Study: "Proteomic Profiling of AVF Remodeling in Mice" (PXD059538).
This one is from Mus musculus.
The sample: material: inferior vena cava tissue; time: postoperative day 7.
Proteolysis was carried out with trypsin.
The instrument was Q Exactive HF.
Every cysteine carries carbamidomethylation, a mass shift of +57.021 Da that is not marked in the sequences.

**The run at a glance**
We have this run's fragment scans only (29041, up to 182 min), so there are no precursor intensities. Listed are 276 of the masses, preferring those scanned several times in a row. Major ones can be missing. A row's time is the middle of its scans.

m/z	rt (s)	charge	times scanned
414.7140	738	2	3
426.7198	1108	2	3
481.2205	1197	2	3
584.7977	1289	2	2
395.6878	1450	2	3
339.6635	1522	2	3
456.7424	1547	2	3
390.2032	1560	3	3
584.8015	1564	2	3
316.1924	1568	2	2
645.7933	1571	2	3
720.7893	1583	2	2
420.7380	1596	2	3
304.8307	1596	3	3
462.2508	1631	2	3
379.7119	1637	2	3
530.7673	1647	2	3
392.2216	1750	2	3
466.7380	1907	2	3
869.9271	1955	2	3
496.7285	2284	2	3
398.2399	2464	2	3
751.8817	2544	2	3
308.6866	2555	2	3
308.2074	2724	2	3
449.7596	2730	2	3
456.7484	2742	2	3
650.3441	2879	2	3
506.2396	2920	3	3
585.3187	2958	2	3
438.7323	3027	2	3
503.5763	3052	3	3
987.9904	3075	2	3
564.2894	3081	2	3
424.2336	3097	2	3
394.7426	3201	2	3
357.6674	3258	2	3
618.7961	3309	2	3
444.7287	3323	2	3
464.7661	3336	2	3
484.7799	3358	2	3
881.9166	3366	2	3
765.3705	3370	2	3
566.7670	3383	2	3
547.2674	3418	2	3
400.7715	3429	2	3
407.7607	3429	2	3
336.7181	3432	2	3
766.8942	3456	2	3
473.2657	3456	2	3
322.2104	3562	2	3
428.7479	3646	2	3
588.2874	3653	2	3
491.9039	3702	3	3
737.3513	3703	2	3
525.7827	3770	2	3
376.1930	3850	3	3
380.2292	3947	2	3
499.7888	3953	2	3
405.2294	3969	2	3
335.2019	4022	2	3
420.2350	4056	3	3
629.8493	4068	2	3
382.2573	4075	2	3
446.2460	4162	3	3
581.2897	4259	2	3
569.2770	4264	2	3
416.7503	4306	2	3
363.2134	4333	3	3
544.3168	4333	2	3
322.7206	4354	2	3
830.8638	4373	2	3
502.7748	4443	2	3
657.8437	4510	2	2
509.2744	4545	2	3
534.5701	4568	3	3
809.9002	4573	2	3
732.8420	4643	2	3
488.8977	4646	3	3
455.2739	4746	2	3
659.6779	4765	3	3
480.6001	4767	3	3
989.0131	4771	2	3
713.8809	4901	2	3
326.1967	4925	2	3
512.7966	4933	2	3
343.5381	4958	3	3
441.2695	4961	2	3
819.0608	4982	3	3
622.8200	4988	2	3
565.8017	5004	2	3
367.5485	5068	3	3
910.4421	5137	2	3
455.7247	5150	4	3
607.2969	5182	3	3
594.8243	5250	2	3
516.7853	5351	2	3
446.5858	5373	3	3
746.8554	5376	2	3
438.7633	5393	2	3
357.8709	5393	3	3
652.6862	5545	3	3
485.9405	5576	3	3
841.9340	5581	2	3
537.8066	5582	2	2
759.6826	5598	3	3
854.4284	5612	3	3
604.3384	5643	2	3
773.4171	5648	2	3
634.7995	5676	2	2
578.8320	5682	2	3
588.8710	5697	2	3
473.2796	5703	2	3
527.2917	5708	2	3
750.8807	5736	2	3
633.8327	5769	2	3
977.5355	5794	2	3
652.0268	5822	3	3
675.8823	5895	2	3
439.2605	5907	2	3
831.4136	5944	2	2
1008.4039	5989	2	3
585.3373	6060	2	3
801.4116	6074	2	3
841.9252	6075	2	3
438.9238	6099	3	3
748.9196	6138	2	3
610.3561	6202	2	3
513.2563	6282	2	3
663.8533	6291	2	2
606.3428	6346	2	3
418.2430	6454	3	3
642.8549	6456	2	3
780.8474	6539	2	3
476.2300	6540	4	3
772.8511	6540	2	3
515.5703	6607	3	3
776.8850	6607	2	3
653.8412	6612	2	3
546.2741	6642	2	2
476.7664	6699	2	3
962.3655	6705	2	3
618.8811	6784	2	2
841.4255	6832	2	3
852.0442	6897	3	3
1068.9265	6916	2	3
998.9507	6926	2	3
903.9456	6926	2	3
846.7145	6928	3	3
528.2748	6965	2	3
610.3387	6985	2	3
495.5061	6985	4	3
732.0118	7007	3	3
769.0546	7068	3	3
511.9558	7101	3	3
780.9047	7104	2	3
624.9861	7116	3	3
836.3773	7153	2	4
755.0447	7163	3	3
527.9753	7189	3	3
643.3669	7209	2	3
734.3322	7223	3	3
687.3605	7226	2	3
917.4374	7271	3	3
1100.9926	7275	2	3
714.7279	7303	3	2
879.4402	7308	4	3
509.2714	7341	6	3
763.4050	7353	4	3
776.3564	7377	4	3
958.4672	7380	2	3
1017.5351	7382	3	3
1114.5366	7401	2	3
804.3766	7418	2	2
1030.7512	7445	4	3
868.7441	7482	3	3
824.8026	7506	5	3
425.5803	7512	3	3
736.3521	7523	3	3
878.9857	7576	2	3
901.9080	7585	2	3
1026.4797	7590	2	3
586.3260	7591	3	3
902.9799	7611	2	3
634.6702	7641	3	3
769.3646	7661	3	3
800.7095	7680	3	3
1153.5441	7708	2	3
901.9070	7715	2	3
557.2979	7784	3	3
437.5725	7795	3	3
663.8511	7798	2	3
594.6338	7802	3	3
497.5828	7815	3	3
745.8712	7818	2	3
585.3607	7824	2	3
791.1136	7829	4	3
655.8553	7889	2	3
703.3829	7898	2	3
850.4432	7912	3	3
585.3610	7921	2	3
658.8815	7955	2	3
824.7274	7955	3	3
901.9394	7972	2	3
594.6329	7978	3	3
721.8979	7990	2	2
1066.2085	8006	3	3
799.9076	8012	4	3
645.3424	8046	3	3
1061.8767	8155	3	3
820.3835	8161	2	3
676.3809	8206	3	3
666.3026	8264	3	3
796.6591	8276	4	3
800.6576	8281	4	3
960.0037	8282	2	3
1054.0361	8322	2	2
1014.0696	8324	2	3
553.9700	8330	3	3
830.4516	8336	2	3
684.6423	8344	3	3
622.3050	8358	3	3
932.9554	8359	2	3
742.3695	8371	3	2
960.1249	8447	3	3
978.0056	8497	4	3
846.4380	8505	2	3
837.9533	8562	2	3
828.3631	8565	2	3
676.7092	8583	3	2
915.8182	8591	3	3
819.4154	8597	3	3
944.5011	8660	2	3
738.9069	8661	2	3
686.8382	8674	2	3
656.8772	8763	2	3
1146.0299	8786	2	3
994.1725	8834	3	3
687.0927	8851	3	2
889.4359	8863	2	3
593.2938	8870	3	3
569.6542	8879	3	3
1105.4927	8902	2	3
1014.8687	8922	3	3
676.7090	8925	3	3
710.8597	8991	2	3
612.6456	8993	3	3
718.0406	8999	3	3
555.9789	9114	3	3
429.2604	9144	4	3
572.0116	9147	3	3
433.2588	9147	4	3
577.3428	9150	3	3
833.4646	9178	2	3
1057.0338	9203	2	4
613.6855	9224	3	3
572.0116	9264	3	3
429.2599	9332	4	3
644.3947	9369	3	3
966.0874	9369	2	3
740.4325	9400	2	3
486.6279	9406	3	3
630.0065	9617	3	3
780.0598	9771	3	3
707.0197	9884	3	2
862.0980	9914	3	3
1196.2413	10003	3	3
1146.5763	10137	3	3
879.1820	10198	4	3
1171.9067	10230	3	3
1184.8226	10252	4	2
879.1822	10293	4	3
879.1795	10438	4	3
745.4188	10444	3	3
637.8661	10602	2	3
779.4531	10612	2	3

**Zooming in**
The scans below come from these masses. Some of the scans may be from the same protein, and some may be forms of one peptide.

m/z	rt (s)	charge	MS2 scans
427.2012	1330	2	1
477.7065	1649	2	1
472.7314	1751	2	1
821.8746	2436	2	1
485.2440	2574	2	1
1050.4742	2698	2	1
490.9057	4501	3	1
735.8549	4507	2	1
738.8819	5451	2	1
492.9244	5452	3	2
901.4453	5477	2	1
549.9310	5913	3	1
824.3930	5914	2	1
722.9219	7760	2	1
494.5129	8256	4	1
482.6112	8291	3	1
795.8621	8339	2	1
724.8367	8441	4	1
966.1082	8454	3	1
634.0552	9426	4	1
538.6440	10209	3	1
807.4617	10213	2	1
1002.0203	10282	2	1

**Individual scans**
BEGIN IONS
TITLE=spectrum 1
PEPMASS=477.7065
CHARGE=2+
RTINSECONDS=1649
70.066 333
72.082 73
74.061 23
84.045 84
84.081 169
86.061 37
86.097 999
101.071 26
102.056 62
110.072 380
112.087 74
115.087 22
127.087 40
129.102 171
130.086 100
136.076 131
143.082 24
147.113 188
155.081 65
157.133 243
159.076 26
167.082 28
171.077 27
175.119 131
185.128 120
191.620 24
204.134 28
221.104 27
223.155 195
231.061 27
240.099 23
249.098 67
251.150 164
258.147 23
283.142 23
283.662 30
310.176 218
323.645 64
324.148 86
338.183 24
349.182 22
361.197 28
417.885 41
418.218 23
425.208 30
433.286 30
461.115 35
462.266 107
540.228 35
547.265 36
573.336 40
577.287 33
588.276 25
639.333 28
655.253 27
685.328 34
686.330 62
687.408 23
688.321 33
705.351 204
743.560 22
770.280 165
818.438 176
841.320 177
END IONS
Ion assignments: y1 at 147.113; y2 at 310.176; y3 at 425.208; y4 at 540.228; y5 at 655.253; y6 at 770.280; y7 at 841.320; b2 at 185.128; y1-H2O at 129.102; y1-NH3 at 130.086; a2 at 157.133; int DD at 231.061; int DDDD at 461.115; Imm-K-NH3 at 84.081; Imm-L/I at 86.097; Imm-Y at 136.076
Candidates, best first:
#1 LADDDDYK 0.99
Source protein: Spectrin alpha chain, erythrocytic 1 (Spta1, P08032)

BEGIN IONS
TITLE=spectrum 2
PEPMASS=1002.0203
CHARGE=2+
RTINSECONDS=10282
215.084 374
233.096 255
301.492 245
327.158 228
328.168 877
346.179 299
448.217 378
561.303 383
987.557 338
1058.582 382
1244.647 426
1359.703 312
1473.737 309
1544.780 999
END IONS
Ion assignments: y3 at 448.217; y4 at 561.303; y8 at 987.557; y9 at 1058.582; y10 at 1244.647; y11 at 1359.703; y12 at 1473.737; y13 at 1544.780; b2 at 233.096; b3 at 346.179; b2-H2O at 215.084; b3-H2O at 328.168
Candidates, best first:
#1 MTILANDWAALLELWDK 0.99
Source protein: Spectrin alpha chain, erythrocytic 1 (Spta1, P08032)

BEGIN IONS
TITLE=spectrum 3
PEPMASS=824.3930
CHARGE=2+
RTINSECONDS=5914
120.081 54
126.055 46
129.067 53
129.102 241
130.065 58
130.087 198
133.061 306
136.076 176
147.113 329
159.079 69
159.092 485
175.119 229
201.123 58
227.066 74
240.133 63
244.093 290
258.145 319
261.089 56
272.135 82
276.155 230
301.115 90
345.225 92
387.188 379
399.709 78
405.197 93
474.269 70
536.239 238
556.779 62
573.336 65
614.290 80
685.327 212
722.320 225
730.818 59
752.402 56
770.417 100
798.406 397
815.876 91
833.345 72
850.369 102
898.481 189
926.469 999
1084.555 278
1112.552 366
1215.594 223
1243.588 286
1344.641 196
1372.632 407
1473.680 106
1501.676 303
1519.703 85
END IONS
Ion assignments: y1 at 147.113; y2 at 276.155; y3 at 405.197; y4 at 536.239; y5 at 722.320; y6 at 850.369; b2 at 272.135; b5 at 614.290; b6 at 685.327; b7 at 798.406; b7++ at 399.709; b8 at 926.469; b9 at 1112.552; b9++ at 556.779; b10 at 1243.588; b11 at 1372.632; b12 at 1501.676; y1-H2O at 129.102; y1-NH3 at 130.087; y2-H2O at 258.145; y3-H2O at 387.188; y6-NH3 at 833.345; y12-H2O at 1473.680; a7 at 770.417; a8 at 898.481; a9 at 1084.555; a10 at 1215.594; a11 at 1344.641; p-NH3++ at 815.876; int NE at 244.093; int ME at 261.089; Imm-W at 159.092
Candidates, best first:
#1 RDVNEAIQWMEEK 0.99
Source protein: Spectrin alpha chain, erythrocytic 1 (Spta1, P08032)

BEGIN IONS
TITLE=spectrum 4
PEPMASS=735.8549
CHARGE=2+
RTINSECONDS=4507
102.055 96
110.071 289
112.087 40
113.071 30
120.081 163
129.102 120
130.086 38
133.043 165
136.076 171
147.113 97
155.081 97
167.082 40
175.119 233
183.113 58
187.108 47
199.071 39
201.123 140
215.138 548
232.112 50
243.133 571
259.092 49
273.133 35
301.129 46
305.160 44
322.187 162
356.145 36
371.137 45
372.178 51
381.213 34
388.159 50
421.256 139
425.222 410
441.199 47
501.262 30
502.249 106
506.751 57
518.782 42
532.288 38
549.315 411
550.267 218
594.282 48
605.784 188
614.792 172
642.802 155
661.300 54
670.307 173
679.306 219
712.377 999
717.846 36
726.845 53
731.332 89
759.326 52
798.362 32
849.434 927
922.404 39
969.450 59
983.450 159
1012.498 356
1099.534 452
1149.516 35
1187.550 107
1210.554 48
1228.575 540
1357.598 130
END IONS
Ion assignments: y1 at 175.119; y2 at 322.187; y3 at 421.256; y4 at 549.315; y5 at 712.377; y6 at 849.434; y6++ at 425.222; y7 at 1012.498; y7++ at 506.751; y8 at 1099.534; y8++ at 550.267; y9 at 1228.575; y9++ at 614.792; y10 at 1357.598; y10++ at 679.306; b2 at 243.133; b3 at 372.178; b6 at 759.326; b7 at 922.404; b9 at 1149.516; y2-NH3 at 305.160; y4-NH3 at 532.288; y9-H2O at 1210.554; y9-H2O++ at 605.784; y10-H2O++ at 670.307; b4-H2O at 441.199; a2 at 215.138; a6 at 731.332; p-H2O++ at 726.845; int EE at 259.092; int YH-CO at 273.133; int YH at 301.129; int SYH at 388.159; Imm-E at 102.055; Imm-H at 110.071; Imm-R-NH3 at 112.087; Imm-F at 120.081; Imm-Y at 136.076
Candidates, best first:
#1 LEESYHYQVFR 0.99
Source protein: Spectrin alpha chain, erythrocytic 1 (Spta1, P08032)

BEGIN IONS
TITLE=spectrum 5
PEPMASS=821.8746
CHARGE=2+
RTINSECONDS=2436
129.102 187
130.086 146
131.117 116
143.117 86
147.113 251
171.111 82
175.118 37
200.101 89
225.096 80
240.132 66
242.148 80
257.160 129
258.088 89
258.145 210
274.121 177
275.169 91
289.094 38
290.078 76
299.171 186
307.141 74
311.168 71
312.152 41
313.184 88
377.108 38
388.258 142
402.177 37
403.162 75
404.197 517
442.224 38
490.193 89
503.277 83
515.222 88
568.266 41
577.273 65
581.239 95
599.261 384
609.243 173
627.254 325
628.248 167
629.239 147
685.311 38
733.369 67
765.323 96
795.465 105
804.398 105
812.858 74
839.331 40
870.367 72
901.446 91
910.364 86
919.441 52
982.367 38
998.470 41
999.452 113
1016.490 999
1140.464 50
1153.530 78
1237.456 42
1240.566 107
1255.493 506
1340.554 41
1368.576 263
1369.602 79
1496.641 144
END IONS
Ion assignments: y1 at 147.113; y2 at 275.169; y3 at 388.258; y4 at 503.277; y6 at 733.369; y7 at 804.398; y8 at 919.441; y9 at 1016.490; y10 at 1153.530; y10++ at 577.273; y11 at 1240.566; y12 at 1369.602; y12++ at 685.311; y13++ at 765.323; b2 at 274.121; b3 at 403.162; b4 at 490.193; b5 at 627.254; b7 at 839.331; b8 at 910.364; b10 at 1140.464; b11 at 1255.493; b11++ at 628.248; b12 at 1368.576; b13 at 1496.641; y1-H2O at 129.102; y1-NH3 at 130.086; y2-H2O at 257.160; y2-NH3 at 258.145; y9-H2O at 998.470; y9-NH3 at 999.452; y10-H2O++ at 568.266; b5-H2O at 609.243; b11-H2O at 1237.456; a5 at 599.261; p-H2O++ at 812.858; int SH at 225.096; int LQ at 242.148; int CE at 290.078; int CES at 377.108; int PDATED at 629.239
Candidates, best first:
#1 LCESHPDATEDLQK 0.99
Source protein: Spectrin alpha chain, erythrocytic 1 (Spta1, P08032)

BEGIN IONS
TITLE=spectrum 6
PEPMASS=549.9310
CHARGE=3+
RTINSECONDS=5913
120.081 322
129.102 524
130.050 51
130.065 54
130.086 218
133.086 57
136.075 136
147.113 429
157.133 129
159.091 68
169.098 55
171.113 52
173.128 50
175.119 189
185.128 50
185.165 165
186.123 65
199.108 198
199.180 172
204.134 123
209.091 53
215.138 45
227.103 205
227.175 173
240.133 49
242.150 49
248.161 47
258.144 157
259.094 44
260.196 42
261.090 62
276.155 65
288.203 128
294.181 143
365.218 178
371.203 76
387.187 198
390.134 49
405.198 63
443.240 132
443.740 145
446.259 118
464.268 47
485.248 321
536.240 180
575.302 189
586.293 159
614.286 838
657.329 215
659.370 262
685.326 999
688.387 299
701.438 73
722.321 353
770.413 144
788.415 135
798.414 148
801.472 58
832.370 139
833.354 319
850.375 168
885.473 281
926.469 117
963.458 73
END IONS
Same neutral mass as scan 3, at another charge and at about the same time. Shared peaks include scan 3's b7, b8, y1, y2, y3, y4, y5 and y6.
Ion assignments: y1 at 147.113; y2 at 276.155; y3 at 405.198; y4 at 536.240; y5 at 722.321; y6 at 850.375; y7 at 963.458; b3 at 371.203; b4 at 485.248; b5 at 614.286; b6 at 685.326; b7 at 798.414; b8 at 926.469; y1-H2O at 129.102; y1-NH3 at 130.086; y2-H2O at 258.144; y3-H2O at 387.187; y6-H2O at 832.370; y6-NH3 at 833.354; a5 at 586.293; a6 at 657.329; a7 at 770.413; int AI-CO at 157.133; int AI at 185.128; int IQ at 242.150; int EE at 259.094; int ME at 261.090; int MEE at 390.134; Imm-W at 159.091
Candidates, best first:
#1 RDVNEAIQWMEEK 0.99
Source protein: Spectrin alpha chain, erythrocytic 1 (Spta1, P08032)

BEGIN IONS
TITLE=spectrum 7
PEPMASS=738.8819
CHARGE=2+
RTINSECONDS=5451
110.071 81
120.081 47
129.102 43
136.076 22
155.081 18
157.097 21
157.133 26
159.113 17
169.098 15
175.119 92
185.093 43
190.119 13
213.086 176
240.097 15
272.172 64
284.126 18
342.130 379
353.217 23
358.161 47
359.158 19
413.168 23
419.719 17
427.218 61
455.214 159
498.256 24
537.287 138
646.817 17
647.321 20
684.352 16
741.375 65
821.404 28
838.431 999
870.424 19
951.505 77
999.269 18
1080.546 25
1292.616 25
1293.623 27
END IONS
Ion assignments: y1 at 175.119; y4 at 537.287; y5 at 684.352; y6 at 741.375; y7 at 838.431; y7++ at 419.719; y8 at 951.505; y9 at 1080.546; y11 at 1292.616; y11++ at 646.817; y7-NH3 at 821.404; a2 at 157.133; int PG at 155.081; int AP at 169.098; int PD-CO at 185.093; int PD at 213.086; int PDE at 342.130; int DEL at 358.161; int PDEL at 455.214; Imm-H at 110.071; Imm-F at 120.081; y11++ iso1 at 647.321; y11 iso1 at 1293.623
Candidates, best first:
#1 LAPDELPGFPQHR 0.99
Source protein: Spectrin alpha chain, erythrocytic 1 (Spta1, P08032)

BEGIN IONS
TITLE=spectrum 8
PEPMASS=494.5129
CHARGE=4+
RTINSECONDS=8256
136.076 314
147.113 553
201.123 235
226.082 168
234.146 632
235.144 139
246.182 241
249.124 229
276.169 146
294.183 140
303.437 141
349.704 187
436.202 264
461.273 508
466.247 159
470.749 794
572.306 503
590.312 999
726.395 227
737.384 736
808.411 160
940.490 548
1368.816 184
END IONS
Ion assignments: y1 at 147.113; y4 at 461.273; y5 at 590.312; y6 at 737.384; b4 at 466.247; b6 at 726.395; b8 at 940.490; b8++ at 470.749; y5-H2O at 572.306; int SI at 201.123
Candidates, best first:
#1 KHEAFLVDLNAFENSIK 0.99
Source protein: Spectrin alpha chain, erythrocytic 1 (Spta1, P08032)

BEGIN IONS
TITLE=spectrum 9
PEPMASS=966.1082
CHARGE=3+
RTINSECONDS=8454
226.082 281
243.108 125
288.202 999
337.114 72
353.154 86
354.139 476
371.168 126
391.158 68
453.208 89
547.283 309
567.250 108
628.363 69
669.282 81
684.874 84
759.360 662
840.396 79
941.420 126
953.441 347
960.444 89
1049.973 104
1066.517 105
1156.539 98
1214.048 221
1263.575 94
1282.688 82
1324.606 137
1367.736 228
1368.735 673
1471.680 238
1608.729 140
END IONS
Ion assignments: y2 at 288.202; y5 at 547.283; y7 at 759.360; y9 at 953.441; y10 at 1066.517; y12 at 1324.606; y13 at 1471.680; y14 at 1608.729; y15++ at 840.396; y17++ at 941.420; y21++ at 1156.539; y22++ at 1214.048; y23++ at 1263.575; b2 at 243.108; b3 at 371.168; b2-NH3 at 226.082; b3-H2O at 353.154; b3-NH3 at 354.139; b4-NH3 at 453.208; b5-H2O at 567.250; b6-NH3 at 669.282; p-NH3+++ at 960.444
Candidates, best first:
#1 QNQVDTLTDMAAHFEEIGHPDSGDIR 0.99
Source protein: Spectrin alpha chain, erythrocytic 1 (Spta1, P08032)

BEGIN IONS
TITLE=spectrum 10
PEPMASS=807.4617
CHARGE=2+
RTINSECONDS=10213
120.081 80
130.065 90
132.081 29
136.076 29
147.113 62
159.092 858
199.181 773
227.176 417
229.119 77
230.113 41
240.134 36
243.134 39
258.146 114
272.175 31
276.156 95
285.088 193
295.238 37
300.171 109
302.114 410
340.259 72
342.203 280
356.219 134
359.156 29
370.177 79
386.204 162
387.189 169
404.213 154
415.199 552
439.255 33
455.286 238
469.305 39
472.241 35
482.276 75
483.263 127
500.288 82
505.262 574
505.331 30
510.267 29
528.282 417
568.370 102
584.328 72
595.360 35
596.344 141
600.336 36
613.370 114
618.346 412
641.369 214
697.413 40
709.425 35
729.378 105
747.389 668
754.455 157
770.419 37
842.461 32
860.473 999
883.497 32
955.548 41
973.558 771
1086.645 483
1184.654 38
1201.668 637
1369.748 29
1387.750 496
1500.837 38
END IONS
Ion assignments: y1 at 147.113; y2 at 276.156; y3 at 404.213; y4 at 505.262; y5 at 618.346; y6 at 747.389; y7 at 860.473; y8 at 973.558; y9 at 1086.645; y10 at 1201.668; y11 at 1387.750; y12 at 1500.837; b2 at 227.176; b4 at 528.282; b5 at 641.369; b6 at 754.455; y2-H2O at 258.146; y3-H2O at 386.204; y3-NH3 at 387.189; y5-H2O at 600.336; y6-H2O at 729.378; y7-H2O at 842.461; y8-H2O at 955.548; y11-H2O at 1369.748; b4-H2O at 510.267; a2 at 199.181; a4 at 500.288; a5 at 613.370; int DL at 229.119; int TQ at 230.113; int LE at 243.134; int LW-CO at 272.175; int LW at 300.171; int WD at 302.114; int LLL at 340.259; int DLL at 342.203; int LLE at 356.219; int TQE at 359.156; int LWD at 415.199; int DLLL at 455.286; int LLLE at 469.305; int ELTQ at 472.241; Imm-W at 159.092
Candidates, best first:
#1 LLWDLLLELTQEK 0.99
Source protein: Spectrin alpha chain, erythrocytic 1 (Spta1, P08032)

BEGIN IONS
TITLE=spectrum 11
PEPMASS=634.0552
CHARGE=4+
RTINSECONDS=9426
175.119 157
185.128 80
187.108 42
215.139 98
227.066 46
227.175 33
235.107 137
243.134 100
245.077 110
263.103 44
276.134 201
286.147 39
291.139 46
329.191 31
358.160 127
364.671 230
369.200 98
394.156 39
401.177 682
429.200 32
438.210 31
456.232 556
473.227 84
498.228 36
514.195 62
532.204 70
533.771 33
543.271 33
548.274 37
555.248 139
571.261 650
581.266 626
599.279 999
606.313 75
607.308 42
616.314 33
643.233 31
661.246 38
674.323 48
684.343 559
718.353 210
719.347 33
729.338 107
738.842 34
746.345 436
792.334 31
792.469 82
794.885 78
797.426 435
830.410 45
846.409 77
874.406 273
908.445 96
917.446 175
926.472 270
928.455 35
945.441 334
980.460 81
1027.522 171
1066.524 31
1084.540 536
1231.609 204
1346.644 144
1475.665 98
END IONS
Ion assignments: y1 at 175.119; y3 at 369.200; y4 at 456.232; y5 at 571.261; y6 at 684.343; y7 at 797.426; y8 at 926.472; y9 at 1027.522; y10 at 1084.540; y11 at 1231.609; y11++ at 616.314; y12 at 1346.644; y13 at 1475.665; y14++ at 794.885; y15++ at 830.410; b2 at 286.147; b3 at 401.177; b4 at 498.228; b5 at 599.279; b6 at 746.345; b7 at 874.406; b8 at 945.441; b8++ at 473.227; y8-H2O at 908.445; y10-H2O at 1066.524; y10-H2O++ at 533.771; y11-H2O++ at 607.308; y13-H2O++ at 729.338; b5-H2O at 581.266; b5-H2O++ at 291.139; b6-H2O++ at 364.671; b7-NH3++ at 429.200; a6 at 718.353; a7 at 846.409; a8 at 917.446; int AL at 185.128; int LE-CO at 215.139; int ED-H2O at 227.066; int LI at 227.175; int DF-CO at 235.107; int LE at 243.134; int ED at 245.077; int DF at 263.103; int FQ at 276.134; int LED at 358.160
Candidates, best first:
#1 REDPTFQALEDFGTELIDSGHR 0.99
Source protein: Spectrin alpha chain, erythrocytic 1 (Spta1, P08032)

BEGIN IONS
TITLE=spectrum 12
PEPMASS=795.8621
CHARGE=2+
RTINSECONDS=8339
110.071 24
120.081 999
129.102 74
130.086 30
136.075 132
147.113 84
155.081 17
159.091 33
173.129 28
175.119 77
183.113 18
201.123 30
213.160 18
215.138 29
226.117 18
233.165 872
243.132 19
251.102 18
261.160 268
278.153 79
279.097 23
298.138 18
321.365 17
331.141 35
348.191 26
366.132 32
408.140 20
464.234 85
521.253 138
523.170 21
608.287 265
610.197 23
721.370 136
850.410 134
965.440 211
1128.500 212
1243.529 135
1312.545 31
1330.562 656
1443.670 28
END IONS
Ion assignments: y1 at 147.113; y2 at 278.153; y3 at 464.234; y4 at 521.253; y5 at 608.287; y6 at 721.370; y7 at 850.410; y8 at 965.440; y9 at 1128.500; y10 at 1243.529; y11 at 1330.562; b2 at 261.160; b3 at 348.191; y1-H2O at 129.102; y1-NH3 at 130.086; y11-H2O at 1312.545; a2 at 233.165; int LS-CO at 173.129; int LS-H2O at 183.113; int LS at 201.123; int EL-CO at 215.138; int EL at 243.132; int DY-CO at 251.102; int DY at 279.097; int SGW at 331.141; int SDY at 366.132; int YDE at 408.140; int DYDE at 523.170; Imm-F at 120.081; Imm-Y at 136.075; Imm-W at 159.091
Candidates, best first:
#1 FLSDYDELSGWMK 0.99
Source protein: Spectrin alpha chain, erythrocytic 1 (Spta1, P08032)

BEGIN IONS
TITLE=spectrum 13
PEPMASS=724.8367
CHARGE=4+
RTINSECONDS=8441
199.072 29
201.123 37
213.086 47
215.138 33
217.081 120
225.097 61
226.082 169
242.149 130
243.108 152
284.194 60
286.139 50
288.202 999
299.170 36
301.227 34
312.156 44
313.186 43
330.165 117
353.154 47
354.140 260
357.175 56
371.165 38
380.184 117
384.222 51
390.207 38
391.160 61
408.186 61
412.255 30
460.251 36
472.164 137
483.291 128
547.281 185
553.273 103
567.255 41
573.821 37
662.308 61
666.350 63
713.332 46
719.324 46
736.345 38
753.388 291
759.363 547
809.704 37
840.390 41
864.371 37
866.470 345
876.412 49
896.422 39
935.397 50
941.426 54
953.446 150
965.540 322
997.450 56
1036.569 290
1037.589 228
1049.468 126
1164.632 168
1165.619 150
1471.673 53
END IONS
Same neutral mass as scan 9, in a different charge state and at about the same time. The peaks in common include scan 9's b3, y2, y5, y7, y9, y13, y15++ and y17++.
Ion assignments: y2 at 288.202; y4 at 460.251; y5 at 547.281; y6 at 662.308; y7 at 759.363; y7++ at 380.184; y8 at 896.422; y9 at 953.446; y13 at 1471.673; y13++ at 736.345; y15++ at 840.390; y17++ at 941.426; y19++ at 1049.468; y22+++ at 809.704; b2 at 243.108; b3 at 371.165; b13++ at 713.332; b2-H2O at 225.097; b2-NH3 at 226.082; b3-H2O at 353.154; b3-NH3 at 354.140; b5-H2O at 567.255; b9-H2O at 997.450; int DT-H2O at 199.072; int PD at 213.086; int TL at 215.138; int DT at 217.081; int GDI at 286.139; int DTL-H2O at 312.156; int DTL at 330.165; int PDSGD at 472.164
Candidates, best first:
#1 QNQVDTLTDMAAHFEEIGHPDSGDIR 0.99
Source protein: Spectrin alpha chain, erythrocytic 1 (Spta1, P08032)

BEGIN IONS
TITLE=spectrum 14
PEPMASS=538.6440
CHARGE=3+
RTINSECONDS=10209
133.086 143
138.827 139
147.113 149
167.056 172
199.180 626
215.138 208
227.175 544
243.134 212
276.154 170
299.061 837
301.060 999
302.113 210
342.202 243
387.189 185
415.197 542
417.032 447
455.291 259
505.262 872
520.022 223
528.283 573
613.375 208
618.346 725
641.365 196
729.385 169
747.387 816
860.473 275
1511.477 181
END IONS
Same neutral mass as scan 10, at another charge and at about the same time. The peaks in common include scan 10's b4, b5, y1, y2, y4, y5, y6 and y7.
Ion assignments: y1 at 147.113; y2 at 276.154; y4 at 505.262; y5 at 618.346; y6 at 747.387; y7 at 860.473; b2 at 227.175; b4 at 528.283; b5 at 641.365; y3-NH3 at 387.189; a2 at 199.180; int LT at 215.138; int LE at 243.134; int WD at 302.113; int DLL at 342.202; int LWD at 415.197
Candidates, best first:
#1 LLWDLLLELTQEK 0.99
Source protein: Spectrin alpha chain, erythrocytic 1 (Spta1, P08032)

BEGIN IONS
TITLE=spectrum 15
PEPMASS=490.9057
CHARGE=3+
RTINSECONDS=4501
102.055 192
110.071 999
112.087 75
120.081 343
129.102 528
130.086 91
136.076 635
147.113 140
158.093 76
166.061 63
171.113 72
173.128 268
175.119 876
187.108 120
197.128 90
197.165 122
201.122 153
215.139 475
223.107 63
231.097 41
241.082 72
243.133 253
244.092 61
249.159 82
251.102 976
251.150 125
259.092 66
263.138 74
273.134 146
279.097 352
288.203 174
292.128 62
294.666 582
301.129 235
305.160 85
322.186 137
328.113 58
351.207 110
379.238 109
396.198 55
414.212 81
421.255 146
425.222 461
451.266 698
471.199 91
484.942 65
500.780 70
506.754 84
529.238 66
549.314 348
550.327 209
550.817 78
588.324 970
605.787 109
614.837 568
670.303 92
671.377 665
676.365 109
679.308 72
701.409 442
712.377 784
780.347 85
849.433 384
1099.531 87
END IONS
The same neutral mass as scan 4, at another charge and at about the same time. The peaks in common include scan 4's y3, y4, y5, y6, y6++, y7++, y8 and y10++.
Ion assignments: y1 at 175.119; y2 at 322.186; y3 at 421.255; y4 at 549.314; y5 at 712.377; y6 at 849.433; y6++ at 425.222; y7++ at 506.754; y8 at 1099.531; y10++ at 679.308; b2 at 243.133; y1-NH3 at 158.093; y2-NH3 at 305.160; y9-H2O++ at 605.787; y10-H2O++ at 670.303; a2 at 215.139; int SY-CO at 223.107; int EE-CO at 231.097; int EE-H2O at 241.082; int SY at 251.102; int EE at 259.092; int YH-CO at 273.134; int YQ at 292.128; int YH at 301.129; Imm-E at 102.055; Imm-H at 110.071; Imm-R-NH3 at 112.087; Imm-F at 120.081; Imm-Y at 136.076
Candidates, best first:
#1 LEESYHYQVFR 0.99
Source protein: Spectrin alpha chain, erythrocytic 1 (Spta1, P08032)
Further peaks fit a co-eluting peptide: DYLHYIR/2 at m/z 490.25, with b2 at 279.097; y2 at 288.203; y3 at 451.266; b4 at 529.238; y4 at 588.324; y5 at 701.409

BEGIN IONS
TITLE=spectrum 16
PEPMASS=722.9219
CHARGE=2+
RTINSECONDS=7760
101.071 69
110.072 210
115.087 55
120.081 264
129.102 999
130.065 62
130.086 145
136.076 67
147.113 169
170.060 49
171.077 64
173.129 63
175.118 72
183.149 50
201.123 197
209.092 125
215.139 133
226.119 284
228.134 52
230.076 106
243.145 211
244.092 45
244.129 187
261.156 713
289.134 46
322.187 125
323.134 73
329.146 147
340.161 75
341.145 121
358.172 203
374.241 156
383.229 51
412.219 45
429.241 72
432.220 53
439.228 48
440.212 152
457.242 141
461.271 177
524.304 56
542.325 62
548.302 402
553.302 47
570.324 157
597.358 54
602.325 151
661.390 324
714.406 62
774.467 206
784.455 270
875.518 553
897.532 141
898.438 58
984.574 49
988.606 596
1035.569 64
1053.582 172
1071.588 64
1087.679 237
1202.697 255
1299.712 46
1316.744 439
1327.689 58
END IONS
Ion assignments: y1 at 147.113; y2 at 261.156; y3 at 374.241; y4 at 461.271; y5 at 548.302; y6 at 661.390; y7 at 774.467; y8 at 875.518; y9 at 988.606; y10 at 1087.679; y11 at 1202.697; y12 at 1316.744; b2 at 243.145; b3 at 358.172; b4 at 457.242; b5 at 570.324; b7 at 784.455; b8 at 897.532; b9 at 984.574; y1-H2O at 129.102; y1-NH3 at 130.086; y2-NH3 at 244.129; y6-H2O++ at 322.187; y12-NH3 at 1299.712; b2-NH3 at 226.119; b3-H2O at 340.161; b3-NH3 at 341.145; b4-H2O at 439.228; b4-NH3 at 440.212; b5-NH3 at 553.302; b10-H2O at 1053.582; a5 at 542.325; p-NH3++ at 714.406; int LS-CO at 173.129; int LS at 201.123; int LT at 215.139; int IN at 228.134; int ND at 230.076; int NDV at 329.146
Candidates, best first:
#1 KNDVLTLLSSINK 0.99
Source protein: Spectrin alpha chain, erythrocytic 1 (Spta1, P08032)

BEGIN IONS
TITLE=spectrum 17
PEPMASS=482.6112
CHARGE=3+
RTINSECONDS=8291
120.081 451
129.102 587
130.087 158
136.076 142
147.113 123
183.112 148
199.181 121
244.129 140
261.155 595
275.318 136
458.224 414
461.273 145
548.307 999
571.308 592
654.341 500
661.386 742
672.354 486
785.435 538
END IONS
Compared with scan 16, this peptide measures about 0.98 Da heavier. Shared peaks include that scan's y1, y2, y4, y5 and y6. Shifted by that mass: that scan's b2 to 244.129, b4 to 458.224, b5 to 571.308, b7 to 785.435.
Ion assignments: y1 at 147.113; y2 at 261.155; y4 at 461.273; y5 at 548.307; y6 at 661.386; b2 at 244.129; b4 at 458.224; b5 at 571.308; b6 at 672.354; b7 at 785.435; y1-H2O at 129.102; y1-NH3 at 130.087; b6-H2O at 654.341
Candidates, best first:
#1 KN[Deamidated]DVLTLLSSINK 0.90
Source protein: Spectrin alpha chain, erythrocytic 1 (Spta1, P08032)

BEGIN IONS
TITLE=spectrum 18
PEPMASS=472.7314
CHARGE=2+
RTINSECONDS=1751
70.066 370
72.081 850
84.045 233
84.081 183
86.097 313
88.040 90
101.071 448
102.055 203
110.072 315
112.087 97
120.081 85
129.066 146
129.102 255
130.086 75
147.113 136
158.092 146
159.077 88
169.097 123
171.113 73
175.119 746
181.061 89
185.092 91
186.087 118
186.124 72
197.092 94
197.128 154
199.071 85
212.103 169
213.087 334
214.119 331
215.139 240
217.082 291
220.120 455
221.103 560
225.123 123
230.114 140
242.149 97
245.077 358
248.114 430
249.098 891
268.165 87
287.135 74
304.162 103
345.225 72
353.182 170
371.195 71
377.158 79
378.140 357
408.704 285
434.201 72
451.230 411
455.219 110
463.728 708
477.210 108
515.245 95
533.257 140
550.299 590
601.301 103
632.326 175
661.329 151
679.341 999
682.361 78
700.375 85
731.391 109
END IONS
Ion assignments: y1 at 175.119; y2 at 304.162; y3 at 451.230; y4 at 550.299; y5 at 679.341; y6++ at 408.704; y1-NH3 at 158.092; y2-NH3 at 287.135; y3-NH3 at 434.201; y5-H2O at 661.329; b2-H2O at 248.114; b2-NH3 at 249.098; b3-H2O at 377.158; b3-NH3 at 378.140; b4-NH3 at 477.210; a1 at 101.071; p-H2O++ at 463.728; Imm-V at 72.081; Imm-E-H2O at 84.045; Imm-E at 102.055; Imm-H at 110.072; Imm-R-NH3 at 112.087; Imm-F at 120.081
Candidates, best first:
#1 QHEVFER 0.99
Source protein: Spectrin alpha chain, erythrocytic 1 (Spta1, P08032)

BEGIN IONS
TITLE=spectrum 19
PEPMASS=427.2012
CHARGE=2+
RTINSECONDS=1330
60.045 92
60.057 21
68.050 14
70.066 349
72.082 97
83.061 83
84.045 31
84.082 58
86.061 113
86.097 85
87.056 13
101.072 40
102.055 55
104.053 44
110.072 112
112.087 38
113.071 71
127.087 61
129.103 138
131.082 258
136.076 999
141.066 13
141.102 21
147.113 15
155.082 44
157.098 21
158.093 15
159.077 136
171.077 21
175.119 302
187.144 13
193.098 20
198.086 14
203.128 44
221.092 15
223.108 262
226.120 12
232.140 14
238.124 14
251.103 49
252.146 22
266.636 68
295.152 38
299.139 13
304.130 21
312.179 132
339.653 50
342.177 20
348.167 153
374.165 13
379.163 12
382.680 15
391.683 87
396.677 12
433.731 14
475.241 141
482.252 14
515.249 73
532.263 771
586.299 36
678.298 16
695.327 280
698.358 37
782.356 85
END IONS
Ion assignments: y1 at 175.119; y2 at 312.179; y3 at 475.241; y4 at 532.263; y4++ at 266.636; y5 at 695.327; y5++ at 348.167; y6 at 782.356; y6++ at 391.683; b2 at 159.077; b4 at 379.163; y1-NH3 at 158.093; y2-NH3 at 295.152; y5-NH3 at 678.298; y5-NH3++ at 339.653; y6-H2O++ at 382.680; b2-H2O at 141.066; b3-H2O at 304.130; a2 at 131.082; int YG-CO at 193.098; int YG at 221.092; int SY-CO at 223.108; int SY at 251.103; Imm-S at 60.045; Imm-H at 110.072; Imm-R-NH3 at 112.087; Imm-Y at 136.076
Candidates, best first:
#1 ASYGYHR 0.99
Source protein: Spectrin alpha chain, erythrocytic 1 (Spta1, P08032)

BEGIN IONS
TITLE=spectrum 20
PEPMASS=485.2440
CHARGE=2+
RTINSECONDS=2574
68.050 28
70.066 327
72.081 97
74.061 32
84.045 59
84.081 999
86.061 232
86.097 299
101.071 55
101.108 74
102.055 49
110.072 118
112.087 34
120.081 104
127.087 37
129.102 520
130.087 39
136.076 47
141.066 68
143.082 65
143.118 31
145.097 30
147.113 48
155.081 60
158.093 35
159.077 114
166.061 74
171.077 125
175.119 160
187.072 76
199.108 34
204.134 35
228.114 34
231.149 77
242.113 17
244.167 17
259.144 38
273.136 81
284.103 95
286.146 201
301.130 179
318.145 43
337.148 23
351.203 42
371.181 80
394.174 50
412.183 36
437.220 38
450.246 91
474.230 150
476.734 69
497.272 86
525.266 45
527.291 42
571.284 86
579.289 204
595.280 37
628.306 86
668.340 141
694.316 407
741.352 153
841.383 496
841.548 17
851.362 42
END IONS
Ion assignments: y1 at 175.119; y3 at 450.246; y4 at 579.289; y5 at 694.316; y6 at 841.383; y1-NH3 at 158.093; b2-NH3 at 259.144; a1 at 101.108; p-NH3++ at 476.734; Imm-E-H2O at 84.045; Imm-K-NH3 at 84.081; Imm-Q at 101.071; Imm-E at 102.055; Imm-R-NH3 at 112.087; Imm-F at 120.081
Candidates, best first:
#1 KFDEFQR 0.99
Source protein: Spectrin alpha chain, erythrocytic 1 (Spta1, P08032)

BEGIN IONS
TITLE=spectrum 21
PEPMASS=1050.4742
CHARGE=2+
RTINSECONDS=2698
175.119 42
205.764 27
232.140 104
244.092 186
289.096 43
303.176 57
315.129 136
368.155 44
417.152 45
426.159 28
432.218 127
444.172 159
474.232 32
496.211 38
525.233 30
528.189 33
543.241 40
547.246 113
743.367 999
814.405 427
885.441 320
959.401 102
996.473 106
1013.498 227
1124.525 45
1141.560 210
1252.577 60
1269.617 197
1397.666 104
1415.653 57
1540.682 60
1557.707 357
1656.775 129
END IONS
Ion assignments: y1 at 175.119; y2 at 232.140; y3 at 303.176; y4 at 432.218; y5 at 547.246; y7 at 743.367; y8 at 814.405; y9 at 885.441; y10 at 1013.498; y11 at 1141.560; y12 at 1269.617; y13 at 1397.666; y14 at 1557.707; y15 at 1656.775; b2 at 244.092; b3 at 315.129; b4 at 444.172; b5 at 543.241; y10-NH3 at 996.473; y11-NH3 at 1124.525; y14-NH3 at 1540.682; b4-H2O at 426.159; b5-H2O at 525.233; int CQ at 289.096; int CQQ at 417.152
Candidates, best first:
#1 DQAEVCQQQQAAPVDEAGR 0.99
Source protein: Spectrin alpha chain, erythrocytic 1 (Spta1, P08032)

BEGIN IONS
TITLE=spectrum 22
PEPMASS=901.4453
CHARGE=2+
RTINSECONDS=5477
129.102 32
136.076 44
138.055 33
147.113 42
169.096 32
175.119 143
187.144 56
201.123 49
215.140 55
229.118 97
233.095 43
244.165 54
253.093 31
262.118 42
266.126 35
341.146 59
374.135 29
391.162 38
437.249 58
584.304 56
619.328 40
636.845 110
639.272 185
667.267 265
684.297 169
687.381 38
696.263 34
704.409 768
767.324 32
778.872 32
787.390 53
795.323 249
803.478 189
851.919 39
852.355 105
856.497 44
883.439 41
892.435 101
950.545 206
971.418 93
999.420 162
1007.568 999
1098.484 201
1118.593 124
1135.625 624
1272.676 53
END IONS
Ion assignments: y1 at 175.119; y3 at 437.249; y6 at 704.409; y7 at 803.478; y8 at 950.545; y9 at 1007.568; y10 at 1135.625; y11 at 1272.676; y11++ at 636.845; y14++ at 787.390; y15++ at 851.919; b2 at 229.118; b6 at 667.267; b7 at 795.323; b8 at 852.355; b9 at 999.420; b10 at 1098.484; y6-NH3 at 687.381; y10-NH3 at 1118.593; y14-NH3++ at 778.872; a2 at 201.123; a6 at 639.272; a9 at 971.418; p-H2O++ at 892.435; int PA at 169.096; int DH at 253.093; int HQ at 266.126; Imm-Y at 136.076
Candidates, best first:
#1 VEADDHQGFVPAVYVR 0.99
Source protein: Spectrin alpha chain, erythrocytic 1 (Spta1, P08032)

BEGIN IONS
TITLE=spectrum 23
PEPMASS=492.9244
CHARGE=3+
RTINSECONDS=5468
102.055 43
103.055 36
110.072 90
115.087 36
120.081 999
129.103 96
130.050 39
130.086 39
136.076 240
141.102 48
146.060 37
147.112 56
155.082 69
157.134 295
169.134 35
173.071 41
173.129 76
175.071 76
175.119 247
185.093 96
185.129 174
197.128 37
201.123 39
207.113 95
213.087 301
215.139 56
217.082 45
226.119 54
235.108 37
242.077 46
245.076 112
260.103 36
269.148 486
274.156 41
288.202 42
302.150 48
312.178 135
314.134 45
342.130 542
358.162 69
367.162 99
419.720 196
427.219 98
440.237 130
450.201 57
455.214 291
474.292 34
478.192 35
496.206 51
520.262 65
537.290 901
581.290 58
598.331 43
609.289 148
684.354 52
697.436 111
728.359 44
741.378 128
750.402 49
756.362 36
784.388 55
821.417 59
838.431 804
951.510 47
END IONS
The same neutral mass as scan 7, in a different charge state and at about the same time. Shared peaks include scan 7's y1, y4, y5, y6, y7, y7++ and y8.
Ion assignments: y1 at 175.119; y2 at 312.178; y3 at 440.237; y4 at 537.290; y4++ at 269.148; y5 at 684.354; y6 at 741.378; y7 at 838.431; y7++ at 419.720; y8 at 951.510; b2 at 185.129; y4-NH3 at 520.262; a2 at 157.134; int PG at 155.082; int PD-CO at 185.093; int PD at 213.087; int DE-CO at 217.082; int PQ at 226.119; int DE at 245.076; int PGF at 302.150; int PDE at 342.130; int DEL at 358.162; int PDEL at 455.214; int PDELPG at 609.289; Imm-E at 102.055; Imm-H at 110.072; Imm-F at 120.081
Candidates, best first:
#1 LAPDELPGFPQHR 0.99
Source protein: Spectrin alpha chain, erythrocytic 1 (Spta1, P08032)

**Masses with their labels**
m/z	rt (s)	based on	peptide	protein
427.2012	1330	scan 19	ASYGYHR	Spta1
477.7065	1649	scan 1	LADDDDYK	Spta1
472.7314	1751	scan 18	QHEVFER	Spta1
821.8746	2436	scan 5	LCESHPDATEDLQK	Spta1
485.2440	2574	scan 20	KFDEFQR	Spta1
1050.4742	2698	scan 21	DQAEVCQQQQAAPVDEAGR	Spta1
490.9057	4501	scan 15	LEESYHYQVFR	Spta1
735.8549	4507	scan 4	LEESYHYQVFR	Spta1
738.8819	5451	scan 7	LAPDELPGFPQHR	Spta1
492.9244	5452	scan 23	LAPDELPGFPQHR	Spta1
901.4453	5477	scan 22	VEADDHQGFVPAVYVR	Spta1
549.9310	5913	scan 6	RDVNEAIQWMEEK	Spta1
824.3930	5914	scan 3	RDVNEAIQWMEEK	Spta1
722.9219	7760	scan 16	KNDVLTLLSSINK	Spta1
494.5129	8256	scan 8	KHEAFLVDLNAFENSIK	Spta1
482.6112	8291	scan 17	KN[Deamidated]DVLTLLSSINK	Spta1
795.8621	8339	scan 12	FLSDYDELSGWMK	Spta1
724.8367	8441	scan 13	QNQVDTLTDMAAHFEEIGHPDSGDIR	Spta1
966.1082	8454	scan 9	QNQVDTLTDMAAHFEEIGHPDSGDIR	Spta1
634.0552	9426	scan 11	REDPTFQALEDFGTELIDSGHR	Spta1
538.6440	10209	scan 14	LLWDLLLELTQEK	Spta1
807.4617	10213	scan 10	LLWDLLLELTQEK	Spta1
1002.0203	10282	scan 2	MTILANDWAALLELWDK	Spta1

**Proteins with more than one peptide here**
- Scans 1, 2, 3, 4, 5, 6, 7, 8, 9, 10, 11, 12, 13, 14, 15, 16, 17, 18, 19, 20, 21, 22 and 23: 17 peptides of Spectrin alpha chain, erythrocytic 1 (Spta1, P08032). These scans cover residues 48-58, 136-148, 269-281, 366-385, 449-465, 602-609, 738-763, 938-954, 958-976, 998-1010, 1015-1030, 1032-1044, 1117-1123, 1222-1228, 1247-1260 and 1338-1359 of its 2415 residues.